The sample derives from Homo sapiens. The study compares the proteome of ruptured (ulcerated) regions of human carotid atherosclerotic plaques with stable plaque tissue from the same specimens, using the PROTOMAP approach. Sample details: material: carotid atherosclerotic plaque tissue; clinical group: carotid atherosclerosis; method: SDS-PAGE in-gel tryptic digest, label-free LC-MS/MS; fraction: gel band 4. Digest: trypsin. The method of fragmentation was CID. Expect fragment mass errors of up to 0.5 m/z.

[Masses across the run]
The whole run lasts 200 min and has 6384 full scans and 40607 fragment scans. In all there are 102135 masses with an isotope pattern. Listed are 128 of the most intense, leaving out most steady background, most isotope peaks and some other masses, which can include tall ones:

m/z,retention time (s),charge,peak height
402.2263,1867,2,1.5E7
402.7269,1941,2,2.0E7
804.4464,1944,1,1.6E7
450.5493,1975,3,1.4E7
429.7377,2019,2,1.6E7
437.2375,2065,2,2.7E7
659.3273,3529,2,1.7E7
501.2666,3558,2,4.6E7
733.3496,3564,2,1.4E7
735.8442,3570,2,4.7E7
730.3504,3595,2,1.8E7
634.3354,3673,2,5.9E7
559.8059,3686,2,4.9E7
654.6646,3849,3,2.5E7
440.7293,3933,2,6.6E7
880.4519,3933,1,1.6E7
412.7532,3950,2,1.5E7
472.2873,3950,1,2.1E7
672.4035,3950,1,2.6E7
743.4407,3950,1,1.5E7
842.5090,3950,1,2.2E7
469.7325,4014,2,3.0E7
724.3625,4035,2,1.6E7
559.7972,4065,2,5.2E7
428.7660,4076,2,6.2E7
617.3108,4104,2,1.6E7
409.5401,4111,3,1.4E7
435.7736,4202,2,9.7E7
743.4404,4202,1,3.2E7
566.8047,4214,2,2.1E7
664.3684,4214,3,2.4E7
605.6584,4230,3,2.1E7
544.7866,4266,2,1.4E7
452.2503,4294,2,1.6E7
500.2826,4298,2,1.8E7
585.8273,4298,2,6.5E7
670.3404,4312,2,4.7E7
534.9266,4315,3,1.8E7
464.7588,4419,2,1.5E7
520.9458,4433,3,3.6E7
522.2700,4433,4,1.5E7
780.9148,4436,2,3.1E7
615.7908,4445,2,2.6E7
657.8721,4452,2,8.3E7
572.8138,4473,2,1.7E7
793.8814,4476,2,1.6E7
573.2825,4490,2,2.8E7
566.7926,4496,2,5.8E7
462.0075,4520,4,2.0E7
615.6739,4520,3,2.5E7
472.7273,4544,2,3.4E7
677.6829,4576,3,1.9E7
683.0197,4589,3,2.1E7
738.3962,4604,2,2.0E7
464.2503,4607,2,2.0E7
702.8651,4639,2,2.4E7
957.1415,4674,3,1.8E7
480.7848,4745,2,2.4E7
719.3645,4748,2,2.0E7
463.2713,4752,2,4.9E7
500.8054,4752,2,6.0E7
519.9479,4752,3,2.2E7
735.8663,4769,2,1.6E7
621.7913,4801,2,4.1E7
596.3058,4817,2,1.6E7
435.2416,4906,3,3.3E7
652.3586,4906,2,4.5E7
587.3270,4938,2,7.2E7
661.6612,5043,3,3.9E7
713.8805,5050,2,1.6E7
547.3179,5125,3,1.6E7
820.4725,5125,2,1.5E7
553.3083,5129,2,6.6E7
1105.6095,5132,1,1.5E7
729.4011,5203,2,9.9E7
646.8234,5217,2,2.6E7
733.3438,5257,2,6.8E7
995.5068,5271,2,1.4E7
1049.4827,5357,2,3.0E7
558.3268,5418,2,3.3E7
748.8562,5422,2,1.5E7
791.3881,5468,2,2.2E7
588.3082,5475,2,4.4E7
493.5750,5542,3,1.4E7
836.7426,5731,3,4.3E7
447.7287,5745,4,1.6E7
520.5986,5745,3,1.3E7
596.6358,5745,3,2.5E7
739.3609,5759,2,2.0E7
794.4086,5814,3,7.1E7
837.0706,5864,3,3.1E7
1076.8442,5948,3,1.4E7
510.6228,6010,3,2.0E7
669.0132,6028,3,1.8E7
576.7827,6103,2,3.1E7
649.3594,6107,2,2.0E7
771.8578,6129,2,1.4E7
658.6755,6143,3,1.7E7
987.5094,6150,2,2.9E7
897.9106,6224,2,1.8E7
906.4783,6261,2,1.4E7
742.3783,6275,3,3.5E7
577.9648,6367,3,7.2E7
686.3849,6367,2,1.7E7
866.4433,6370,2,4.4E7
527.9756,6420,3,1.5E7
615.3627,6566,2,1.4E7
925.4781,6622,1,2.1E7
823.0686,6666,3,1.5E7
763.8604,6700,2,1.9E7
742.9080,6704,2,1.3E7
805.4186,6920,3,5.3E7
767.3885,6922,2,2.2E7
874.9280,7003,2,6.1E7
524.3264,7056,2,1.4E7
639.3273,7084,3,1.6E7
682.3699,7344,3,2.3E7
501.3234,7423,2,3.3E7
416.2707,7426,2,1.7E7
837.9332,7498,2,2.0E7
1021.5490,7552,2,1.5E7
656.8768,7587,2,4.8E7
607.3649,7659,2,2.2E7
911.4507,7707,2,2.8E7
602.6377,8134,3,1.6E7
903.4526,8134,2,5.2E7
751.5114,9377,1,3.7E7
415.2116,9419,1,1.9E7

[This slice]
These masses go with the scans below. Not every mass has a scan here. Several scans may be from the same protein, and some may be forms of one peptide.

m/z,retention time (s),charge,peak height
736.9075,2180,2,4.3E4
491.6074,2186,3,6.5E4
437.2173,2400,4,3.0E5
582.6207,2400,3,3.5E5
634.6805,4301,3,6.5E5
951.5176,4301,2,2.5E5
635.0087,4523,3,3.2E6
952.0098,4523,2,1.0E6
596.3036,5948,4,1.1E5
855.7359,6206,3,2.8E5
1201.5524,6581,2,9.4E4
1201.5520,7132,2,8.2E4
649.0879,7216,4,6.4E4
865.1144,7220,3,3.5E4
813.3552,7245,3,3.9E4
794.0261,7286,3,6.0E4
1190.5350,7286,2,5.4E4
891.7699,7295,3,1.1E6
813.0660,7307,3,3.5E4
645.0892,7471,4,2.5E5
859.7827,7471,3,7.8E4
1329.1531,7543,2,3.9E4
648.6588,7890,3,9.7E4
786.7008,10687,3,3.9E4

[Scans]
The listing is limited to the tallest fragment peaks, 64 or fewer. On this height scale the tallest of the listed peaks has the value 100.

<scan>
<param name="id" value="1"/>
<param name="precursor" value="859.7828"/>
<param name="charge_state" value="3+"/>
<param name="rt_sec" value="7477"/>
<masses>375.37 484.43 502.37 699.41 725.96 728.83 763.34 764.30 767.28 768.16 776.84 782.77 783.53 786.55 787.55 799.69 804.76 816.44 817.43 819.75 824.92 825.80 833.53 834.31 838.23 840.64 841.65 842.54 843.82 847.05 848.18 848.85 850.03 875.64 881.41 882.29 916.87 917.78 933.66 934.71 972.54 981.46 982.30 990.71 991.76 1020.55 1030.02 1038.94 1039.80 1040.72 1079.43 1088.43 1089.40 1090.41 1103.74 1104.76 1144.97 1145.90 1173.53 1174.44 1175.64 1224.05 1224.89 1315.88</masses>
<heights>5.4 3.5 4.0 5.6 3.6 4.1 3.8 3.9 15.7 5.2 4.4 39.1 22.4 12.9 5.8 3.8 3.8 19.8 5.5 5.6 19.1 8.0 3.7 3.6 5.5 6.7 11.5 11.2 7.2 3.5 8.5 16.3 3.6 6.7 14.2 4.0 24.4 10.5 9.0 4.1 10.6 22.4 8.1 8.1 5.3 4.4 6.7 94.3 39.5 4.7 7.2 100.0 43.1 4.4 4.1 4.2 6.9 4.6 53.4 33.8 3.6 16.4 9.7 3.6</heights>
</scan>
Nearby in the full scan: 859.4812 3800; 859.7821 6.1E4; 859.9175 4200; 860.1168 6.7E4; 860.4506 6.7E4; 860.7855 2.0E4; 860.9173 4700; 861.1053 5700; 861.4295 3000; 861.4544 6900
Peptide: MTGLVDEAIDTKSLLDASEEAIKK (99%)
Explained peaks: 1088.43: y20++, 1038.94: y19++, 1173.53: y22++, 782.77: y22+++, 916.87: y17++, 981.46: y18++, 816.44: y23+++, 824.92: y15++, 1224.05: y23++, 767.28: y14++, 881.41: y16++, 990.71: y9, 875.64: y8, 699.41: y6-H2O, 991.76: y9 isotope, 1103.74: y10, 502.37: b5

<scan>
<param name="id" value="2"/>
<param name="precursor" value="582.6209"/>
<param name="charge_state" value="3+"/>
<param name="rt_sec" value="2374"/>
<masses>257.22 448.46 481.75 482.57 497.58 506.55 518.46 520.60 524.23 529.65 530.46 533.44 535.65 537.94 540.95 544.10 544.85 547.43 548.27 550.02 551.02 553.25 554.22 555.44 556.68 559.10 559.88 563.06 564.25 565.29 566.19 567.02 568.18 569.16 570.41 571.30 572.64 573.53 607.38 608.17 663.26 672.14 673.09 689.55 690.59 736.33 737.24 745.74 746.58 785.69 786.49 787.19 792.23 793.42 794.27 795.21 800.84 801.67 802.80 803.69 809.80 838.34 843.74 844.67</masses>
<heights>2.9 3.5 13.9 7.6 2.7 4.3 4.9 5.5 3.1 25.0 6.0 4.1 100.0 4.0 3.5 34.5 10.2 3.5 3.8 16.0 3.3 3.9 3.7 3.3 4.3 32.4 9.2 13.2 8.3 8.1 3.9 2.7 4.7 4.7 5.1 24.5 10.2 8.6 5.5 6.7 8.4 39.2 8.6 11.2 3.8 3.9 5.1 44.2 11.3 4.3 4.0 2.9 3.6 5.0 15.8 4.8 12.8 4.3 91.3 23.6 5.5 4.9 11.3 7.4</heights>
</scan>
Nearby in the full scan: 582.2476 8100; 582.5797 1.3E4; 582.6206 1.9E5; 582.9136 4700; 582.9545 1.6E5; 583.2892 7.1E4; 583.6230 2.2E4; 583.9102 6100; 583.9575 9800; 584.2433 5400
Peptide: AANFEN(deam)HSGKLGATAEK (85%); alternatively something unlisted (15%)
Explained peaks: 535.65: y15+++, 802.80: y15++, 745.74: y14++, 672.14: y13++, 559.10: y16+++, 550.02: y11++, 481.75: y10++, 800.84: b16++, 689.55: y7, 607.38: y12++, 690.59: y7 isotope, 257.22: b3

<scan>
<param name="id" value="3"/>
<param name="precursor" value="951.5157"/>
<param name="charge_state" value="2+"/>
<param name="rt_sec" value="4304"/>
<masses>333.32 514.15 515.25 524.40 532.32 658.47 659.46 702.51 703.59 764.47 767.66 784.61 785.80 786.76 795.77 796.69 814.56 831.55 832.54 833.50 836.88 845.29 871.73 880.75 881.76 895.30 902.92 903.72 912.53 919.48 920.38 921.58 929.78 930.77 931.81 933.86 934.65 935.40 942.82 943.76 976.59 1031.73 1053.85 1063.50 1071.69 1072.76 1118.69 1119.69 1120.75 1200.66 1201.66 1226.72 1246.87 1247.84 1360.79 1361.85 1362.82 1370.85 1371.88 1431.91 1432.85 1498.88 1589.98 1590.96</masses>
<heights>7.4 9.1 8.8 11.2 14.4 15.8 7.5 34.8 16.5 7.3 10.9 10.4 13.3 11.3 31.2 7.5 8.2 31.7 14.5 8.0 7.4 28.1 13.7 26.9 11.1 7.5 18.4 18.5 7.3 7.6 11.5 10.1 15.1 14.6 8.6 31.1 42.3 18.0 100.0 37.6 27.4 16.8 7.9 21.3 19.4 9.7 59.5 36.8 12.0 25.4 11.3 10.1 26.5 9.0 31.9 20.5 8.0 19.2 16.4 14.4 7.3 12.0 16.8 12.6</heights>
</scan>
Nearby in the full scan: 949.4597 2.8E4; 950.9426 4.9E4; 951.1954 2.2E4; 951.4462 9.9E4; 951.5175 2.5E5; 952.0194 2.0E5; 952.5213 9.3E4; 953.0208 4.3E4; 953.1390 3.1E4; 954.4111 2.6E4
Peptide: AAAVGTANKSTVEGIQASVK (99%)
Explained peaks: 942.82: prec-H2O++, 1118.69: y11, 1119.69: y11 isotope, 702.51: y7, 1360.79: y13, 831.55: y8, 795.77: y16++, 845.29: y17++, 880.75: y18++, 1246.87: y12, 1200.66: b13, 1361.85: y13 isotope, 1071.69: b12, 1370.85: b15, 1031.73: y10, 1589.98: y16, 703.59: y7 isotope, 1371.88: b15 isotope, 832.54: y8 isotope, 532.32: y5, 1431.91: y14, 871.73: y18-H2O++ or b10, 1590.96: y16 isotope, 1498.88: b16, 1201.66: b13 isotope, 524.40: b7-H2O, 784.61: b9, 1072.76: b12 isotope, 1247.84: y12 isotope, 814.56: y8-NH3, 1053.85: b12-H2O, 333.32: y3, 912.53: y9-H2O, 1432.85: y14 isotope

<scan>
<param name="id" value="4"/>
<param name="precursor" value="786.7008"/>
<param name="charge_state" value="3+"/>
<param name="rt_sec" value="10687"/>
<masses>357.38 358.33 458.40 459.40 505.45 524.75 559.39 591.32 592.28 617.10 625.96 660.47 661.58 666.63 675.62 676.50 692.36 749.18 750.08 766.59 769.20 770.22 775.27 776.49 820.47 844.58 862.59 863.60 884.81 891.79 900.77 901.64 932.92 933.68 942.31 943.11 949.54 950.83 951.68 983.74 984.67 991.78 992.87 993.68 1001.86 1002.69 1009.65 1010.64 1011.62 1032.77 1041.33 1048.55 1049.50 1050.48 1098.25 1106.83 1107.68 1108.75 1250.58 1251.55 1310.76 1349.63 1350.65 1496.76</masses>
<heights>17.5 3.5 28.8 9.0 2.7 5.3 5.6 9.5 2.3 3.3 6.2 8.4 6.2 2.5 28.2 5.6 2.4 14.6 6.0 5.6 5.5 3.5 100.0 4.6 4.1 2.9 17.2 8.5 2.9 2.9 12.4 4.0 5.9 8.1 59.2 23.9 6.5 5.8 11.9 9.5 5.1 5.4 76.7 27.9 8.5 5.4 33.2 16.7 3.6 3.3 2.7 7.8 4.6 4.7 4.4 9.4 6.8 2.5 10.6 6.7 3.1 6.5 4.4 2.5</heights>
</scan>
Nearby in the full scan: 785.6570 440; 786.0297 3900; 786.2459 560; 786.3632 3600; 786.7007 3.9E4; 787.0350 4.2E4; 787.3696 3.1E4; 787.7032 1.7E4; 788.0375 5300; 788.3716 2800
Peptide: MQEAMTQEVSDVFSDTTTPIK (99%)
Explained peaks: 775.27: y7, 992.87: b18-H2O++, 942.31: b17-H2O++, 1009.65: y9, 458.40: y4, 675.62: b12++, 357.38: y3, 862.59: y8, 1010.64: y9 isotope, 749.18: b13++, 900.77: b16++, 1250.58: b11, 591.32: b5, 1106.83: b20++, 459.40: y4 isotope, 863.60: y8 isotope, 1001.86: b18++, 660.47: y6, 1048.55: b9, 1251.55: b11 isotope, 1349.63: b12, 949.54: b8, 625.96: b11++, 559.39: y5, 1049.50: b9 isotope, 1350.65: b12 isotope, 820.47: b7, 358.33: y3 isotope, 1310.76: y12, 844.58: y8-H2O, 505.45: y9++, 1496.76: b13, 692.36: b6, 592.28: b5 isotope

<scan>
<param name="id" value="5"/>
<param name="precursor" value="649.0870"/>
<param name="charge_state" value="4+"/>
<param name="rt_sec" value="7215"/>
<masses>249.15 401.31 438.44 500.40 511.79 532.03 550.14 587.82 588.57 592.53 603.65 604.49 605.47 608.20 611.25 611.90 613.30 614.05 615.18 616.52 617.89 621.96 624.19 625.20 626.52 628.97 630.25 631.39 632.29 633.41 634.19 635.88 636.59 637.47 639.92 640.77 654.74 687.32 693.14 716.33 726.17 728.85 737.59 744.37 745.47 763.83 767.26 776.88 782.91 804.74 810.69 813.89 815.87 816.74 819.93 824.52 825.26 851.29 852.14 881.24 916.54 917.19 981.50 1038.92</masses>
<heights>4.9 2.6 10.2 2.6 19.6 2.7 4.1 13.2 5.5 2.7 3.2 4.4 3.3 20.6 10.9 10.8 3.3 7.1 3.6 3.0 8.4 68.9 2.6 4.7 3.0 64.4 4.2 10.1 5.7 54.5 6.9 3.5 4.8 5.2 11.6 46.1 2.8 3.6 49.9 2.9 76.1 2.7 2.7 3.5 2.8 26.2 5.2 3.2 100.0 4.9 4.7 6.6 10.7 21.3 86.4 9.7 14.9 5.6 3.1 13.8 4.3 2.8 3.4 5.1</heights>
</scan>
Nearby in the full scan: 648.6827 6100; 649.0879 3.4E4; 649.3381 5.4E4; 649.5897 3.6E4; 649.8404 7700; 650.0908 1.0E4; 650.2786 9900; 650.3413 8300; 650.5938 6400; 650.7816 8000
Compared with scan 1, the neutral mass is about 15.99 Da heavier. The peaks in common include that scan's y15++, y16++, y17++ and y22+++.
Peptide: M(ox)TGLVDEAIDTKSLLDASEEAIKK (99%)
Explained peaks: 782.91: y22+++, 726.17: y20+++, 633.41: b6, 693.14: y19+++, 763.83: y21+++, 816.74: b23+++, 511.79: y14+++, 881.24: y16++, 587.82: y16+++, 438.44: y8++, 824.52: y15++, 249.15: b2, 916.54: y17++, 744.37: b7-H2O

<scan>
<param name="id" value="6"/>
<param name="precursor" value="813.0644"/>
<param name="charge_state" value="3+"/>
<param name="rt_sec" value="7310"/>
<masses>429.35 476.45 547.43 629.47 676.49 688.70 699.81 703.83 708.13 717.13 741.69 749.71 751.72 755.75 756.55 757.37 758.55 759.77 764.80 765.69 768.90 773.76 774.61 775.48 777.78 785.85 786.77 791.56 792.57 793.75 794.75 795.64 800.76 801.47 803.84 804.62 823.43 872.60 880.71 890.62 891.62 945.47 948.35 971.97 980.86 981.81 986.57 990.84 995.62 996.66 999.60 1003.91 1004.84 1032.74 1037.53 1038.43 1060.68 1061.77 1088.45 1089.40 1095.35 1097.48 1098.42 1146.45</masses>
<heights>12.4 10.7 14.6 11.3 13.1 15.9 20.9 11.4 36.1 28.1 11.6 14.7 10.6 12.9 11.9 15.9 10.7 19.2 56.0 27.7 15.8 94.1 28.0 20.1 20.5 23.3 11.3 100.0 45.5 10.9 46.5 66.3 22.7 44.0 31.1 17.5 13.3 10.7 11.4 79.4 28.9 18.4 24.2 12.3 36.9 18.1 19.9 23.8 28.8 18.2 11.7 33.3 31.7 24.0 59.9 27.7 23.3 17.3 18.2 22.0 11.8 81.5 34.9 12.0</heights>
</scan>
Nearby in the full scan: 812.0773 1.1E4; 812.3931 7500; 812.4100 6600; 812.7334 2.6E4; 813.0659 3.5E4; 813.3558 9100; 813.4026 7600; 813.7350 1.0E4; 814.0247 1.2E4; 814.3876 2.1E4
Peptide: NQWIDN(deam)VEKM(ox)TGLVDEAIDTK picked at isotope +1 (85%); alternatively something unlisted (15%)
Explained peaks: 791.56: y7, 773.76: b13++, 1097.48: y19++, 890.62: y8, 1037.53: b18++, 792.57: y7 isotope, 980.86: b17++, 1003.91: y9, 891.62: y8 isotope, 948.35: y17++, 1060.68: y10, 1061.77: y10 isotope, 547.43: y5, 676.49: y6, 429.35: b3, 1095.35: b19++, 629.47: b10-H2O++ or a5, 476.45: y4

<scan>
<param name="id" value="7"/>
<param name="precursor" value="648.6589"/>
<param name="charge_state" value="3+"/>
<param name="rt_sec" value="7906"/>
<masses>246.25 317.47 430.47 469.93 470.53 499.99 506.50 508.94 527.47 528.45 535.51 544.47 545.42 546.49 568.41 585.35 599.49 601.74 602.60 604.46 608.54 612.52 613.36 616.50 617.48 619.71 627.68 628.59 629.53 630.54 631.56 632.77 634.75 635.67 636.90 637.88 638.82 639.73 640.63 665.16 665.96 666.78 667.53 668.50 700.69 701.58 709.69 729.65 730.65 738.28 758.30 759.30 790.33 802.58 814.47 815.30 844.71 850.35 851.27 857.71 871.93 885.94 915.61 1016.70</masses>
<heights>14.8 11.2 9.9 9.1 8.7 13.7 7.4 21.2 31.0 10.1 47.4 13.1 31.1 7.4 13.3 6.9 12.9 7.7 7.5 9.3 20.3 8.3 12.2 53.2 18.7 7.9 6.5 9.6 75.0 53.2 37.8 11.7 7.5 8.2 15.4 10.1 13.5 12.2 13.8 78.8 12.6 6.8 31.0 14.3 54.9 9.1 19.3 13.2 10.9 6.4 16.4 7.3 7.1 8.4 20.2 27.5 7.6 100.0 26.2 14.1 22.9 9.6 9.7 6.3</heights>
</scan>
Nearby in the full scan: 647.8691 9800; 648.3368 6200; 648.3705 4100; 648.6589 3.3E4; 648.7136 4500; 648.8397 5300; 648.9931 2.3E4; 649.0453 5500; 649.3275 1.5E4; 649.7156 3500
Peptide: (fo)-C(cam)DRVDQLTAQLADLAAR (75%); alternatively something unlisted (25%)
Explained peaks: 850.35: b15++, 665.16: b11++, 700.69: b12++, 616.50: y6, 535.51: b9-H2O++, 545.42: y5, 508.94: b8++, 608.54: b10++, 814.47: b14++, 617.48: y6 isotope, 758.30: b13++, 246.25: y2, 857.71: y8, 499.99: b8-H2O++, 729.65: y7, 544.47: b9++, 599.49: b10-H2O++ or y6-NH3, 317.47: y3, 430.47: y4, 915.61: b7, 802.58: b6, 546.49: y5 isotope, 506.50: y10-H2O++, 1016.70: b8

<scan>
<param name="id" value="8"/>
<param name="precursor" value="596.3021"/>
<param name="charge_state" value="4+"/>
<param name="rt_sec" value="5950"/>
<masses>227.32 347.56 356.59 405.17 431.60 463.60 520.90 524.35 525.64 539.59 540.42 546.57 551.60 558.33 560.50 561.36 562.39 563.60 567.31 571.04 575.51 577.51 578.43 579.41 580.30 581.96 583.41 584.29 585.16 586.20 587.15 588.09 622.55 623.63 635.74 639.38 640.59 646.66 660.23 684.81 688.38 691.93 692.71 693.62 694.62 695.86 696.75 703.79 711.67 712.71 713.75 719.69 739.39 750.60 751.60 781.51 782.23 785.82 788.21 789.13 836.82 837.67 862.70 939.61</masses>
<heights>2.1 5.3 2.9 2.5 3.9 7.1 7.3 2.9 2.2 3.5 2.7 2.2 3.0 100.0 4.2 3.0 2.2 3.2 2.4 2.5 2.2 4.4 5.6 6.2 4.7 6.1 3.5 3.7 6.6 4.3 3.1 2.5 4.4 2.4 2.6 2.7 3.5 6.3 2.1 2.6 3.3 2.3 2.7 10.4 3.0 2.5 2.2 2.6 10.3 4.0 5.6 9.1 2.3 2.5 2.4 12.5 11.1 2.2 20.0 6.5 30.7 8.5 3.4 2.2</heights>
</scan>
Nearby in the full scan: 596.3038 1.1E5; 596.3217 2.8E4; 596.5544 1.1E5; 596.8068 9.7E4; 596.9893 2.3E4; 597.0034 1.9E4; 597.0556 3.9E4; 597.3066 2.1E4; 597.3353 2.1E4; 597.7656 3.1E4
Peptide: LLAVAATAPPDAPN(deam)REEVFDER (45%); alternatively LLAVAATAPPDAPNREEVFDER(cit) (10%); alternatively LLAVAATAPPDAPNR(cit)EEVFDER (5%); alternatively something unlisted (40%)
Same sequence; the site is what is uncertain.
Explained peaks for the leading candidate: 558.33: y14+++, 836.82: y14++, 788.21: y13++, 693.62: b8-H2O, 711.67: b8, 719.69: y20+++, 712.71: b8 isotope, 694.62: b8-H2O isotope, 227.32: b2

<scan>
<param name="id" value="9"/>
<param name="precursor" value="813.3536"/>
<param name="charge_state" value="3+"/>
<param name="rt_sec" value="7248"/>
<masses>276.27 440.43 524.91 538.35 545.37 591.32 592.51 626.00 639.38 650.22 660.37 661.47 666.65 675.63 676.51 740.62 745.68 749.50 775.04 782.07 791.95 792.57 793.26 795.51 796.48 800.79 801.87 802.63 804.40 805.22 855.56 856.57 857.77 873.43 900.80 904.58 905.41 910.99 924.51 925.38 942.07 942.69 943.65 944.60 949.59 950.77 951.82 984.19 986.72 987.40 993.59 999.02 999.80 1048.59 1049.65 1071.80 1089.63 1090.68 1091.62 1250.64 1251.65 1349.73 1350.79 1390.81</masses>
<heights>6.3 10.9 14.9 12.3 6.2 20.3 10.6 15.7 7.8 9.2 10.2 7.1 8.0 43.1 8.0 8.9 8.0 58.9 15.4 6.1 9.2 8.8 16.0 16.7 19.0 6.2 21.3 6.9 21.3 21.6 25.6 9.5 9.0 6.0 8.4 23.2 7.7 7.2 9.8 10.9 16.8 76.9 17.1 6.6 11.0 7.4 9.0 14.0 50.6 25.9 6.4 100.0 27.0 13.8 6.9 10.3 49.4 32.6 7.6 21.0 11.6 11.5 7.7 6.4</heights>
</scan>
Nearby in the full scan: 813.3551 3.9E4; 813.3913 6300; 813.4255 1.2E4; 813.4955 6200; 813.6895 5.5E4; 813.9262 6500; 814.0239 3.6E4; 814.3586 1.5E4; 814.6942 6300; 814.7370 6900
Relative to scan 4, the neutral mass is about 79.96 Da heavier. Recurring here: scan 4's b5, b8, b9, b11, b11++, b12, b12++ and b16++. Shifted by that mass: scan 4's y4 to 538.35, y5 to 639.38, y7 to 855.56, y8 to 942.69, y9 to 1089.63.
Peptide: MQEAMTQEVSDVFSDTTT(ph)PIK (90%)
Explained peaks: 942.69: y8, 1089.63: y9, 675.63: b12++, 1090.68: y9 isotope, 855.56: y7, 1250.64: b11, 591.32: b5, 943.65: y8 isotope, 942.07: b17-H2O++, 626.00: b11++, 1048.59: b9, 538.35: y4, 1251.65: b11 isotope, 1349.73: b12, 949.59: b8, 440.43: y4-H3PO4, 924.51: y16++ or y8-H2O, 856.57: y7 isotope, 792.57: b14++, 900.80: b16++, 745.68: y13++, 666.65: b12-H2O++, 639.38: y5, 1350.79: b12 isotope, 950.77: b8 isotope, 1049.65: b9 isotope, 1390.81: y12, 545.37: y9++

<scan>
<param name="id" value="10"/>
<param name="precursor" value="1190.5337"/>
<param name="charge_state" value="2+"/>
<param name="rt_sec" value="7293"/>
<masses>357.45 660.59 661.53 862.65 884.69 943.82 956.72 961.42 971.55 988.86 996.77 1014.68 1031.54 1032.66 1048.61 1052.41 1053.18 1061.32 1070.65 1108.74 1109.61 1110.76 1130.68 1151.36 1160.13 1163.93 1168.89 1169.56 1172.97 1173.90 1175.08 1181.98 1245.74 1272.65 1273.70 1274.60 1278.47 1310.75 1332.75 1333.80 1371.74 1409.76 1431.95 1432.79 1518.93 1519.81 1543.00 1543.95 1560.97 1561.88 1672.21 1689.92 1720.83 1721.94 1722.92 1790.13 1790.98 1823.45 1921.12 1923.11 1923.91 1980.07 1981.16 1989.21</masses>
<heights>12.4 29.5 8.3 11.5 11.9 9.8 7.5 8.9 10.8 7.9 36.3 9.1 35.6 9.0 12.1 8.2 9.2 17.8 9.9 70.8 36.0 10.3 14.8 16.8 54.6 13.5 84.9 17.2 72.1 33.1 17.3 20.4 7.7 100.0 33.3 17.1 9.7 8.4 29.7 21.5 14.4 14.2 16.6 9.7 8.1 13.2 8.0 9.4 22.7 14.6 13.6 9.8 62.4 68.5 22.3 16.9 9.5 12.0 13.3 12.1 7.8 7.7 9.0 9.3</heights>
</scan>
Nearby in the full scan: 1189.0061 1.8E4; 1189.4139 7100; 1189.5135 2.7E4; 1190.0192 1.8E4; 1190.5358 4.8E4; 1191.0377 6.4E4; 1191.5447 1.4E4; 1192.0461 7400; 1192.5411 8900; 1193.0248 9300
Against scan 4, this peptide measures about 21.97 Da heavier. The peaks in common include that scan's b9, y3, y6 and y8. Moved by the same mass: that scan's b11 to 1272.65, b12 to 1371.74, b13 to 1518.93, y12 to 1332.75.
Peptide: MQEAMTQEVSDVFSDTTTPIK with a sodium ion in place of a proton (+21.982 Da) (unlocalised) (90%)
Explained peaks: 1272.65: b11, 1108.74: y10, 1721.94: b15 isotope, 1720.83: b15, 996.77: y18++, 1109.61: y10 isotope, 1031.54: b9-NH3, 1273.70: b11 isotope, 1332.75: y12, 660.59: y6, 1560.97: y14, 1333.80: y12 isotope, 1181.98: prec-H2O++, 1061.32: y19++, 1790.13: y16, 1431.95: y13, 1561.88: y14 isotope, 1371.74: b12, 1921.12: y17, 357.45: y3, 1048.61: b9, 862.65: y8, 1432.79: y13 isotope, 1790.98: y16 isotope, 1543.95: y14-NH3, 1032.66: b9-NH3 isotope, 961.42: y17++, 661.53: y6 isotope, 1518.93: b13, 1543.00: y14-H2O, 1245.74: y11

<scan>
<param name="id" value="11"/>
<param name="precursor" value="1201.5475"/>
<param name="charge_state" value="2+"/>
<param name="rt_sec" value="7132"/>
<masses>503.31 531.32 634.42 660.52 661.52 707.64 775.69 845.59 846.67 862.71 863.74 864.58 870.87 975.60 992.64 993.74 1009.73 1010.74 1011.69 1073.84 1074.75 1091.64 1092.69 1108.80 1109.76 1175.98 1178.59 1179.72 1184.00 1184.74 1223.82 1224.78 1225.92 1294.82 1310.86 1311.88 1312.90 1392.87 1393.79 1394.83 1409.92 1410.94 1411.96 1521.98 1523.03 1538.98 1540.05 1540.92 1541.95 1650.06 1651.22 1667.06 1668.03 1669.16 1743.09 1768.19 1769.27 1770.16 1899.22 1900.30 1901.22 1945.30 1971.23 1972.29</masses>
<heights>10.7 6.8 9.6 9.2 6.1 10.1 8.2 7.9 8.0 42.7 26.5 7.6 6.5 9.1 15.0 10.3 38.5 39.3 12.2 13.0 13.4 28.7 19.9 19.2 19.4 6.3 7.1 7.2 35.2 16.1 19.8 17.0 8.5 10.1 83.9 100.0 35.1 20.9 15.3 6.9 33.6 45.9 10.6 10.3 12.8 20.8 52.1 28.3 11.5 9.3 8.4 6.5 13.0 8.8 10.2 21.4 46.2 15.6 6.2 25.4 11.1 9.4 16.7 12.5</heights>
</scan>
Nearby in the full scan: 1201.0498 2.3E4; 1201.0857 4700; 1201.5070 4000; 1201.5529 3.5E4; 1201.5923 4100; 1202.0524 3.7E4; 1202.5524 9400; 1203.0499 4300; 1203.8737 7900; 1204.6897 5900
Peptide: (fo)-MQEAM(ox)TQEVSDVFSDTTTPIK (35%); alternatively (fo)-M(ox)QEAMTQEVSDVFSDTTTPIK (30%); alternatively something unlisted (35%)
Same sequence; the site is what is uncertain.
Explained peaks for the leading candidate: 1310.86: y12, 862.71: y8, 1009.73: y9, 1409.92: y13, 863.74: y8 isotope, 1768.19: y16, 1392.87: y13-NH3, 1538.98: y14, 1223.82: y11, 1108.80: y10, 1224.78: y11 isotope, 1393.79: b12, 992.64: y9-NH3, 1074.75: b9-H2O, 1521.98: y14-NH3, 993.74: y9-NH3 isotope, 1294.82: b11, 1650.06: y15-NH3, 660.52: y6, 975.60: b8-H2O, 1651.22: y15-NH3 isotope, 775.69: y7, 846.67: b7-H2O, 845.59: y8-NH3, 1179.72: b10, 1394.83: b12 isotope, 1667.06: y15

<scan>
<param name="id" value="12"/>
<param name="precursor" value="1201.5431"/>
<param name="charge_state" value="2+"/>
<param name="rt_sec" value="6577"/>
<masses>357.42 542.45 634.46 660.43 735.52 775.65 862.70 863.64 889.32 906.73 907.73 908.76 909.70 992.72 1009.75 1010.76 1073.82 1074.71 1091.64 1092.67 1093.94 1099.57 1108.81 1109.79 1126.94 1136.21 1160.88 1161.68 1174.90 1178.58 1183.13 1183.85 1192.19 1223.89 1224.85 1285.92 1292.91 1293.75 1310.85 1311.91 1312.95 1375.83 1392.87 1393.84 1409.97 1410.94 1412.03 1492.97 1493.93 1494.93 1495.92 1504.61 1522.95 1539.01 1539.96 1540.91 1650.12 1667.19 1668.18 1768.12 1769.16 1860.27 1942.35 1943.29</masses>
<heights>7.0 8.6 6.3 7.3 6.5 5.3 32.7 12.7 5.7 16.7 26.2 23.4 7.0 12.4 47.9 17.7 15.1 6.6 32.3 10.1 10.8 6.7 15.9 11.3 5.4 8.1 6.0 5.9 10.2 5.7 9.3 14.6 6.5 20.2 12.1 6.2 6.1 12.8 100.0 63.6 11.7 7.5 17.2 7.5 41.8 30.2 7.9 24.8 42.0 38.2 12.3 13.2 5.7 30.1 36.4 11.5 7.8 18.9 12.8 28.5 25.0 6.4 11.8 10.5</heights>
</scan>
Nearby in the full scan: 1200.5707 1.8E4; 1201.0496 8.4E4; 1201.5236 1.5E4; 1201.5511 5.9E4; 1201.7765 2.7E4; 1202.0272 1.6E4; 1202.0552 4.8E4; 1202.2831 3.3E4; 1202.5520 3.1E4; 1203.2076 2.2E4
Peptide: (fo)-M(ox)QEAMTQEVSDVFSDTTTPIK (25%); alternatively (fo)-MQEAM(ox)TQEVSDVFSDTTTPIK (20%); alternatively something unlisted (55%)
Same sequence; the site is what is uncertain.
Explained peaks for the leading candidate: 1310.85: y12, 1311.91: y12 isotope, 1009.75: y9, 1409.97: y13, 862.70: y8, 1410.94: y13 isotope, 1539.01: y14, 1768.12: y16, 1769.16: y16 isotope, 1223.89: y11, 1667.19: y15, 1010.76: y9 isotope, 1392.87: y13-NH3, 1108.81: y10, 1293.75: y12-NH3, 1668.18: y15 isotope, 863.64: y8 isotope, 992.72: y9-NH3, 1224.85: y11 isotope, 1109.79: y10 isotope, 1092.67: b9, 542.45: y5-NH3, 1650.12: y15-NH3, 1375.83: b12-H2O, 357.42: y3, 1292.91: y12-H2O, 1522.95: b13-H2O, 775.65: y7

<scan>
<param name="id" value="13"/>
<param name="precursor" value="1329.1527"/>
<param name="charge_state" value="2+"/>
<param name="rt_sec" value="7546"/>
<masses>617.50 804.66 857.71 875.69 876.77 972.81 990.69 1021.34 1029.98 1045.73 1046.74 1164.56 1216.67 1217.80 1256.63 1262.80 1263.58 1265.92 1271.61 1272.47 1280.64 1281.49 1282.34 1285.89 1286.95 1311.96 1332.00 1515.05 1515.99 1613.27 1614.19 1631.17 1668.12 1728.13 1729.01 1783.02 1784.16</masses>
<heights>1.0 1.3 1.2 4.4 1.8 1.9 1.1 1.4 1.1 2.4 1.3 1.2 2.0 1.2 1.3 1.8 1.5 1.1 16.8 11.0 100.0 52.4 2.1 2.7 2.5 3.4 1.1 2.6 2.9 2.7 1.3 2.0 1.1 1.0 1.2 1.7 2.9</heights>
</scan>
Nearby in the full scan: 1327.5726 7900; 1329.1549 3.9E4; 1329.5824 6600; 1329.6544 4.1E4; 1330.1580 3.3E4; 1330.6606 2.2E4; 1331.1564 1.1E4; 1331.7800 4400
Peptide: MTGLVDEAIDTKS(ph)LLDASEEAIKK (80%); alternatively MTGLVDEAIDT(ph)KSLLDASEEAIKK (5%); alternatively something unlisted (15%)
Same sequence; the site is what is uncertain.
Explained peaks for the leading candidate: 1280.64: prec-H3PO4++, 875.69: y8, 1515.99: y14-H3PO4 isotope, 1285.89: y12-H3PO4, 1515.05: y14-H3PO4, 1286.95: y12-H3PO4 isotope, 1045.73: b10, 1216.67: y11, 876.77: y8 isotope, 1783.02: b16, 804.66: y7, 1046.74: b10 isotope, 1217.80: y11 isotope, 990.69: y9, 617.50: b6

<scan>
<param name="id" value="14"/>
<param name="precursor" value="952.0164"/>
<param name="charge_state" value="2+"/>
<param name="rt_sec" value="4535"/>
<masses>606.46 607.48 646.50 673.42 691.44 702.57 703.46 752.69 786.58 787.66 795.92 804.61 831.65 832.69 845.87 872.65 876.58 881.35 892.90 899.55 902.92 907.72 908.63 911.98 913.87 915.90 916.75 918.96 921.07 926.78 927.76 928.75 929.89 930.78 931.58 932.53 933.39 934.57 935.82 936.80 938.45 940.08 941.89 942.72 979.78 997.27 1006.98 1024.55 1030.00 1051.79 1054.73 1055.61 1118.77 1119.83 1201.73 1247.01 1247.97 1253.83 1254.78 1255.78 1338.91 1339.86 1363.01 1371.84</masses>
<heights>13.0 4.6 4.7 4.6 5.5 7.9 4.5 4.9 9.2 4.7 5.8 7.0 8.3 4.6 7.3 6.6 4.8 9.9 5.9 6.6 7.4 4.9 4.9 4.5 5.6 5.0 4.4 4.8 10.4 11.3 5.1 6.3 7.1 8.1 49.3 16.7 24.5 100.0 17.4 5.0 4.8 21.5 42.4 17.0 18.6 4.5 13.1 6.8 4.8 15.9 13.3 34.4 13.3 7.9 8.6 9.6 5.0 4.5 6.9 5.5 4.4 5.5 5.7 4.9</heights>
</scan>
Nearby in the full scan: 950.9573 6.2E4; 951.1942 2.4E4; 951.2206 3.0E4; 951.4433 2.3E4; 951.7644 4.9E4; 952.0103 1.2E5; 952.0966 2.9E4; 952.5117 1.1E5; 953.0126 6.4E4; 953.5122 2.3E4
Relative to scan 3, this peptide measures about 1.00 Da heavier. The peaks in common include that scan's y7, y8, y11 and y12.
Peptide: AAAVGTAN(deam)KSTVEGIQASVK (90%)
Explained peaks: 1055.61: b12-NH3, 1054.73: b12-H2O, 1118.77: y11, 881.35: y18++, 1247.01: y12, 1201.73: b13, 831.65: y8, 930.78: y9, 702.57: y7, 1119.83: y11 isotope, 872.65: b10, 1247.97: y12 isotope, 1371.84: b15, 832.69: y8 isotope, 703.46: y7 isotope

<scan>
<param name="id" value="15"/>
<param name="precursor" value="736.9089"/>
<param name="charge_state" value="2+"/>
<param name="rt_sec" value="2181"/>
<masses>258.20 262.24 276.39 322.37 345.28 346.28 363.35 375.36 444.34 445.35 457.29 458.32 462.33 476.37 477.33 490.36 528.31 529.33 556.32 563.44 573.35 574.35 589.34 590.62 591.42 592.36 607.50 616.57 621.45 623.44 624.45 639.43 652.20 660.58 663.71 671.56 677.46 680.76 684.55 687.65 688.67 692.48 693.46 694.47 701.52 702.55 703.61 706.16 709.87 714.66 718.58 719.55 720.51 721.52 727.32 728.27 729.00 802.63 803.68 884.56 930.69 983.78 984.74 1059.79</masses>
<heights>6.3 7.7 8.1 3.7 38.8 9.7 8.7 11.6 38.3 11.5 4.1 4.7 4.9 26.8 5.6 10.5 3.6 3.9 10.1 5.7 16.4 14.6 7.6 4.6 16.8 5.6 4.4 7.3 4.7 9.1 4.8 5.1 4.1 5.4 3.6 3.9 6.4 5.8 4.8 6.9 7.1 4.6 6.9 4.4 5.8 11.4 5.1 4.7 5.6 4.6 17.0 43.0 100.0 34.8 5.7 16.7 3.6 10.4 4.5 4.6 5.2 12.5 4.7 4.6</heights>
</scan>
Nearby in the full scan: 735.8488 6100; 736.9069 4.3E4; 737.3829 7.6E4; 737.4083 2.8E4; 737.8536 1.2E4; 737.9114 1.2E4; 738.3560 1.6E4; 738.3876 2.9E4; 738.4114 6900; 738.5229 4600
Peptide: LGATAEKAAAVGTANK (90%)
Explained peaks: 728.27: prec-H2O++, 983.78: b11, 490.36: y5, 802.63: y9, 589.34: y6, 660.58: y7, 930.69: y10, 984.74: b11 isotope, 884.56: b10, 1059.79: y11, 803.68: y9 isotope, 671.56: b7

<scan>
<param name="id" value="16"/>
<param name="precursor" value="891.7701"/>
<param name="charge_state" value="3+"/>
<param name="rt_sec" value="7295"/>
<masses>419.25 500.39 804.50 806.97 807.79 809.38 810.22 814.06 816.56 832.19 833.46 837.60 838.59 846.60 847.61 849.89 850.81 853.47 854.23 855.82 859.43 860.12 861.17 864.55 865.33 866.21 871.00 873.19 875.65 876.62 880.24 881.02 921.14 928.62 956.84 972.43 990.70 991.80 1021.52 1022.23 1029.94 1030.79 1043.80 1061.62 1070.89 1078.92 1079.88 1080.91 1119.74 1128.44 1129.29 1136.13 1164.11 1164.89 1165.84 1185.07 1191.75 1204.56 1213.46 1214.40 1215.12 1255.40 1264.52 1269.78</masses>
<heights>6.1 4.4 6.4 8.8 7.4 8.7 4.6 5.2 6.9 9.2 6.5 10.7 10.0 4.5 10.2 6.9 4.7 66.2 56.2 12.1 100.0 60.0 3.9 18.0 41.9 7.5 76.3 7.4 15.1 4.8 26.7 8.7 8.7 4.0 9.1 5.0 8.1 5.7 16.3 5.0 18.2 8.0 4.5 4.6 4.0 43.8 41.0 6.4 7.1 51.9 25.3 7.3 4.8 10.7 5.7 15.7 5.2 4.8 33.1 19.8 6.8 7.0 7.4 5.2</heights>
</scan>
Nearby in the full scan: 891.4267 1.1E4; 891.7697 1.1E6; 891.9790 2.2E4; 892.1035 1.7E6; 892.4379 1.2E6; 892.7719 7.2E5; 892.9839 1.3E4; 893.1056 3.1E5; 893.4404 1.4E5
Compared with scan 5, the neutral mass is about 79.97 Da heavier. Moved by the same mass, divided by the ion's charge: scan 5's y15++ to 864.55, y16++ to 921.14, y17++ to 956.84, y22+++ to 809.38.
Peptide: M(ox)TGLVDEAIDTKS(ph)LLDASEEAIKK (70%); alternatively M(ox)TGLVDEAIDTKSLLDAS(ph)EEAIKK (10%); alternatively M(ox)TGLVDEAIDT(ph)KSLLDASEEAIKK (5%)
Same sequence; the site is what is uncertain.
Explained peaks for the leading candidate: 859.43: prec-H3PO4+++, 1128.44: y20++, 1078.92: y19++, 1213.46: y22++, 864.55: y15++, 1185.07: y21++, 875.65: y8, 956.84: y17++, 806.97: y14++, 921.14: y16++, 809.38: y22+++, 990.70: y9, 804.50: y7, 419.25: b4, 991.80: y9 isotope, 876.62: y8 isotope, 1164.11: y22-H3PO4++, 1061.62: b10

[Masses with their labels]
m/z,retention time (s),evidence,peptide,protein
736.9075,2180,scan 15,LGATAEKAAAVGTANK,VCL
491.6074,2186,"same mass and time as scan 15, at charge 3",LGATAEKAAAVGTANK,VCL
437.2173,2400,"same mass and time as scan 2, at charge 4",AANFEN(deam)HSGKLGATAEK,VCL
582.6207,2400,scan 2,AANFEN(deam)HSGKLGATAEK,VCL
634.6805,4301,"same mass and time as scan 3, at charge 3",AAAVGTANKSTVEGIQASVK,VCL
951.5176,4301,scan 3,AAAVGTANKSTVEGIQASVK,VCL
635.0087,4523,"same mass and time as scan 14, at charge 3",AAAVGTAN(deam)KSTVEGIQASVK,VCL
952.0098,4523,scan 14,AAAVGTAN(deam)KSTVEGIQASVK,VCL
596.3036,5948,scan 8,LLAVAATAPPDAPN(deam)REEVFDER (only a guess),"VCL, if the peptide is right"
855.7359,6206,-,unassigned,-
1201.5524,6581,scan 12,(fo)-M(ox)QEAMTQEVSDVFSDTTTPIK (only a guess),"VCL, if the peptide is right"
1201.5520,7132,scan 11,(fo)-MQEAM(ox)TQEVSDVFSDTTTPIK (only a guess),"VCL, if the peptide is right"
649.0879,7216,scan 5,M(ox)TGLVDEAIDTKSLLDASEEAIKK,VCL
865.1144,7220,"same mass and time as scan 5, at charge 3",M(ox)TGLVDEAIDTKSLLDASEEAIKK,VCL
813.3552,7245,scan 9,MQEAMTQEVSDVFSDTTT(ph)PIK,VCL
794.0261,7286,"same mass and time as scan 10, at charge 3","MQEAMTQEVSDVFSDTTTPIK and a sodium ion in place of a proton (+21.982 Da), position not fixed by the fragments",VCL
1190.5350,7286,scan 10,"MQEAMTQEVSDVFSDTTTPIK plus a sodium ion in place of a proton (+21.982 Da), site not determined",VCL
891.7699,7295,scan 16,M(ox)TGLVDEAIDTKS(ph)LLDASEEAIKK (site uncertain),VCL
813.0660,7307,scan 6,NQWIDN(deam)VEKM(ox)TGLVDEAIDTK picked at isotope +1,VCL
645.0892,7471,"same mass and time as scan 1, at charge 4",MTGLVDEAIDTKSLLDASEEAIKK,VCL
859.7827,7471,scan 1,MTGLVDEAIDTKSLLDASEEAIKK,VCL
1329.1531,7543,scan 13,MTGLVDEAIDTKS(ph)LLDASEEAIKK (site uncertain),VCL
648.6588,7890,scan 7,(fo)-C(cam)DRVDQLTAQLADLAAR (uncertain),"VCL, if the peptide is right"
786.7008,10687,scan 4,MQEAMTQEVSDVFSDTTTPIK,VCL

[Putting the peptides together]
- Scans 1, 2, 3, 4, 5, 6, 9, 10, 13, 14, 15 and 16: 6 peptides of Vinculin (VCL, P18206). These scans cover residues 587-607, 630-666 and 700-732 of its 1134 residues. Scans 7, 8, 11 and 12 may belong here too.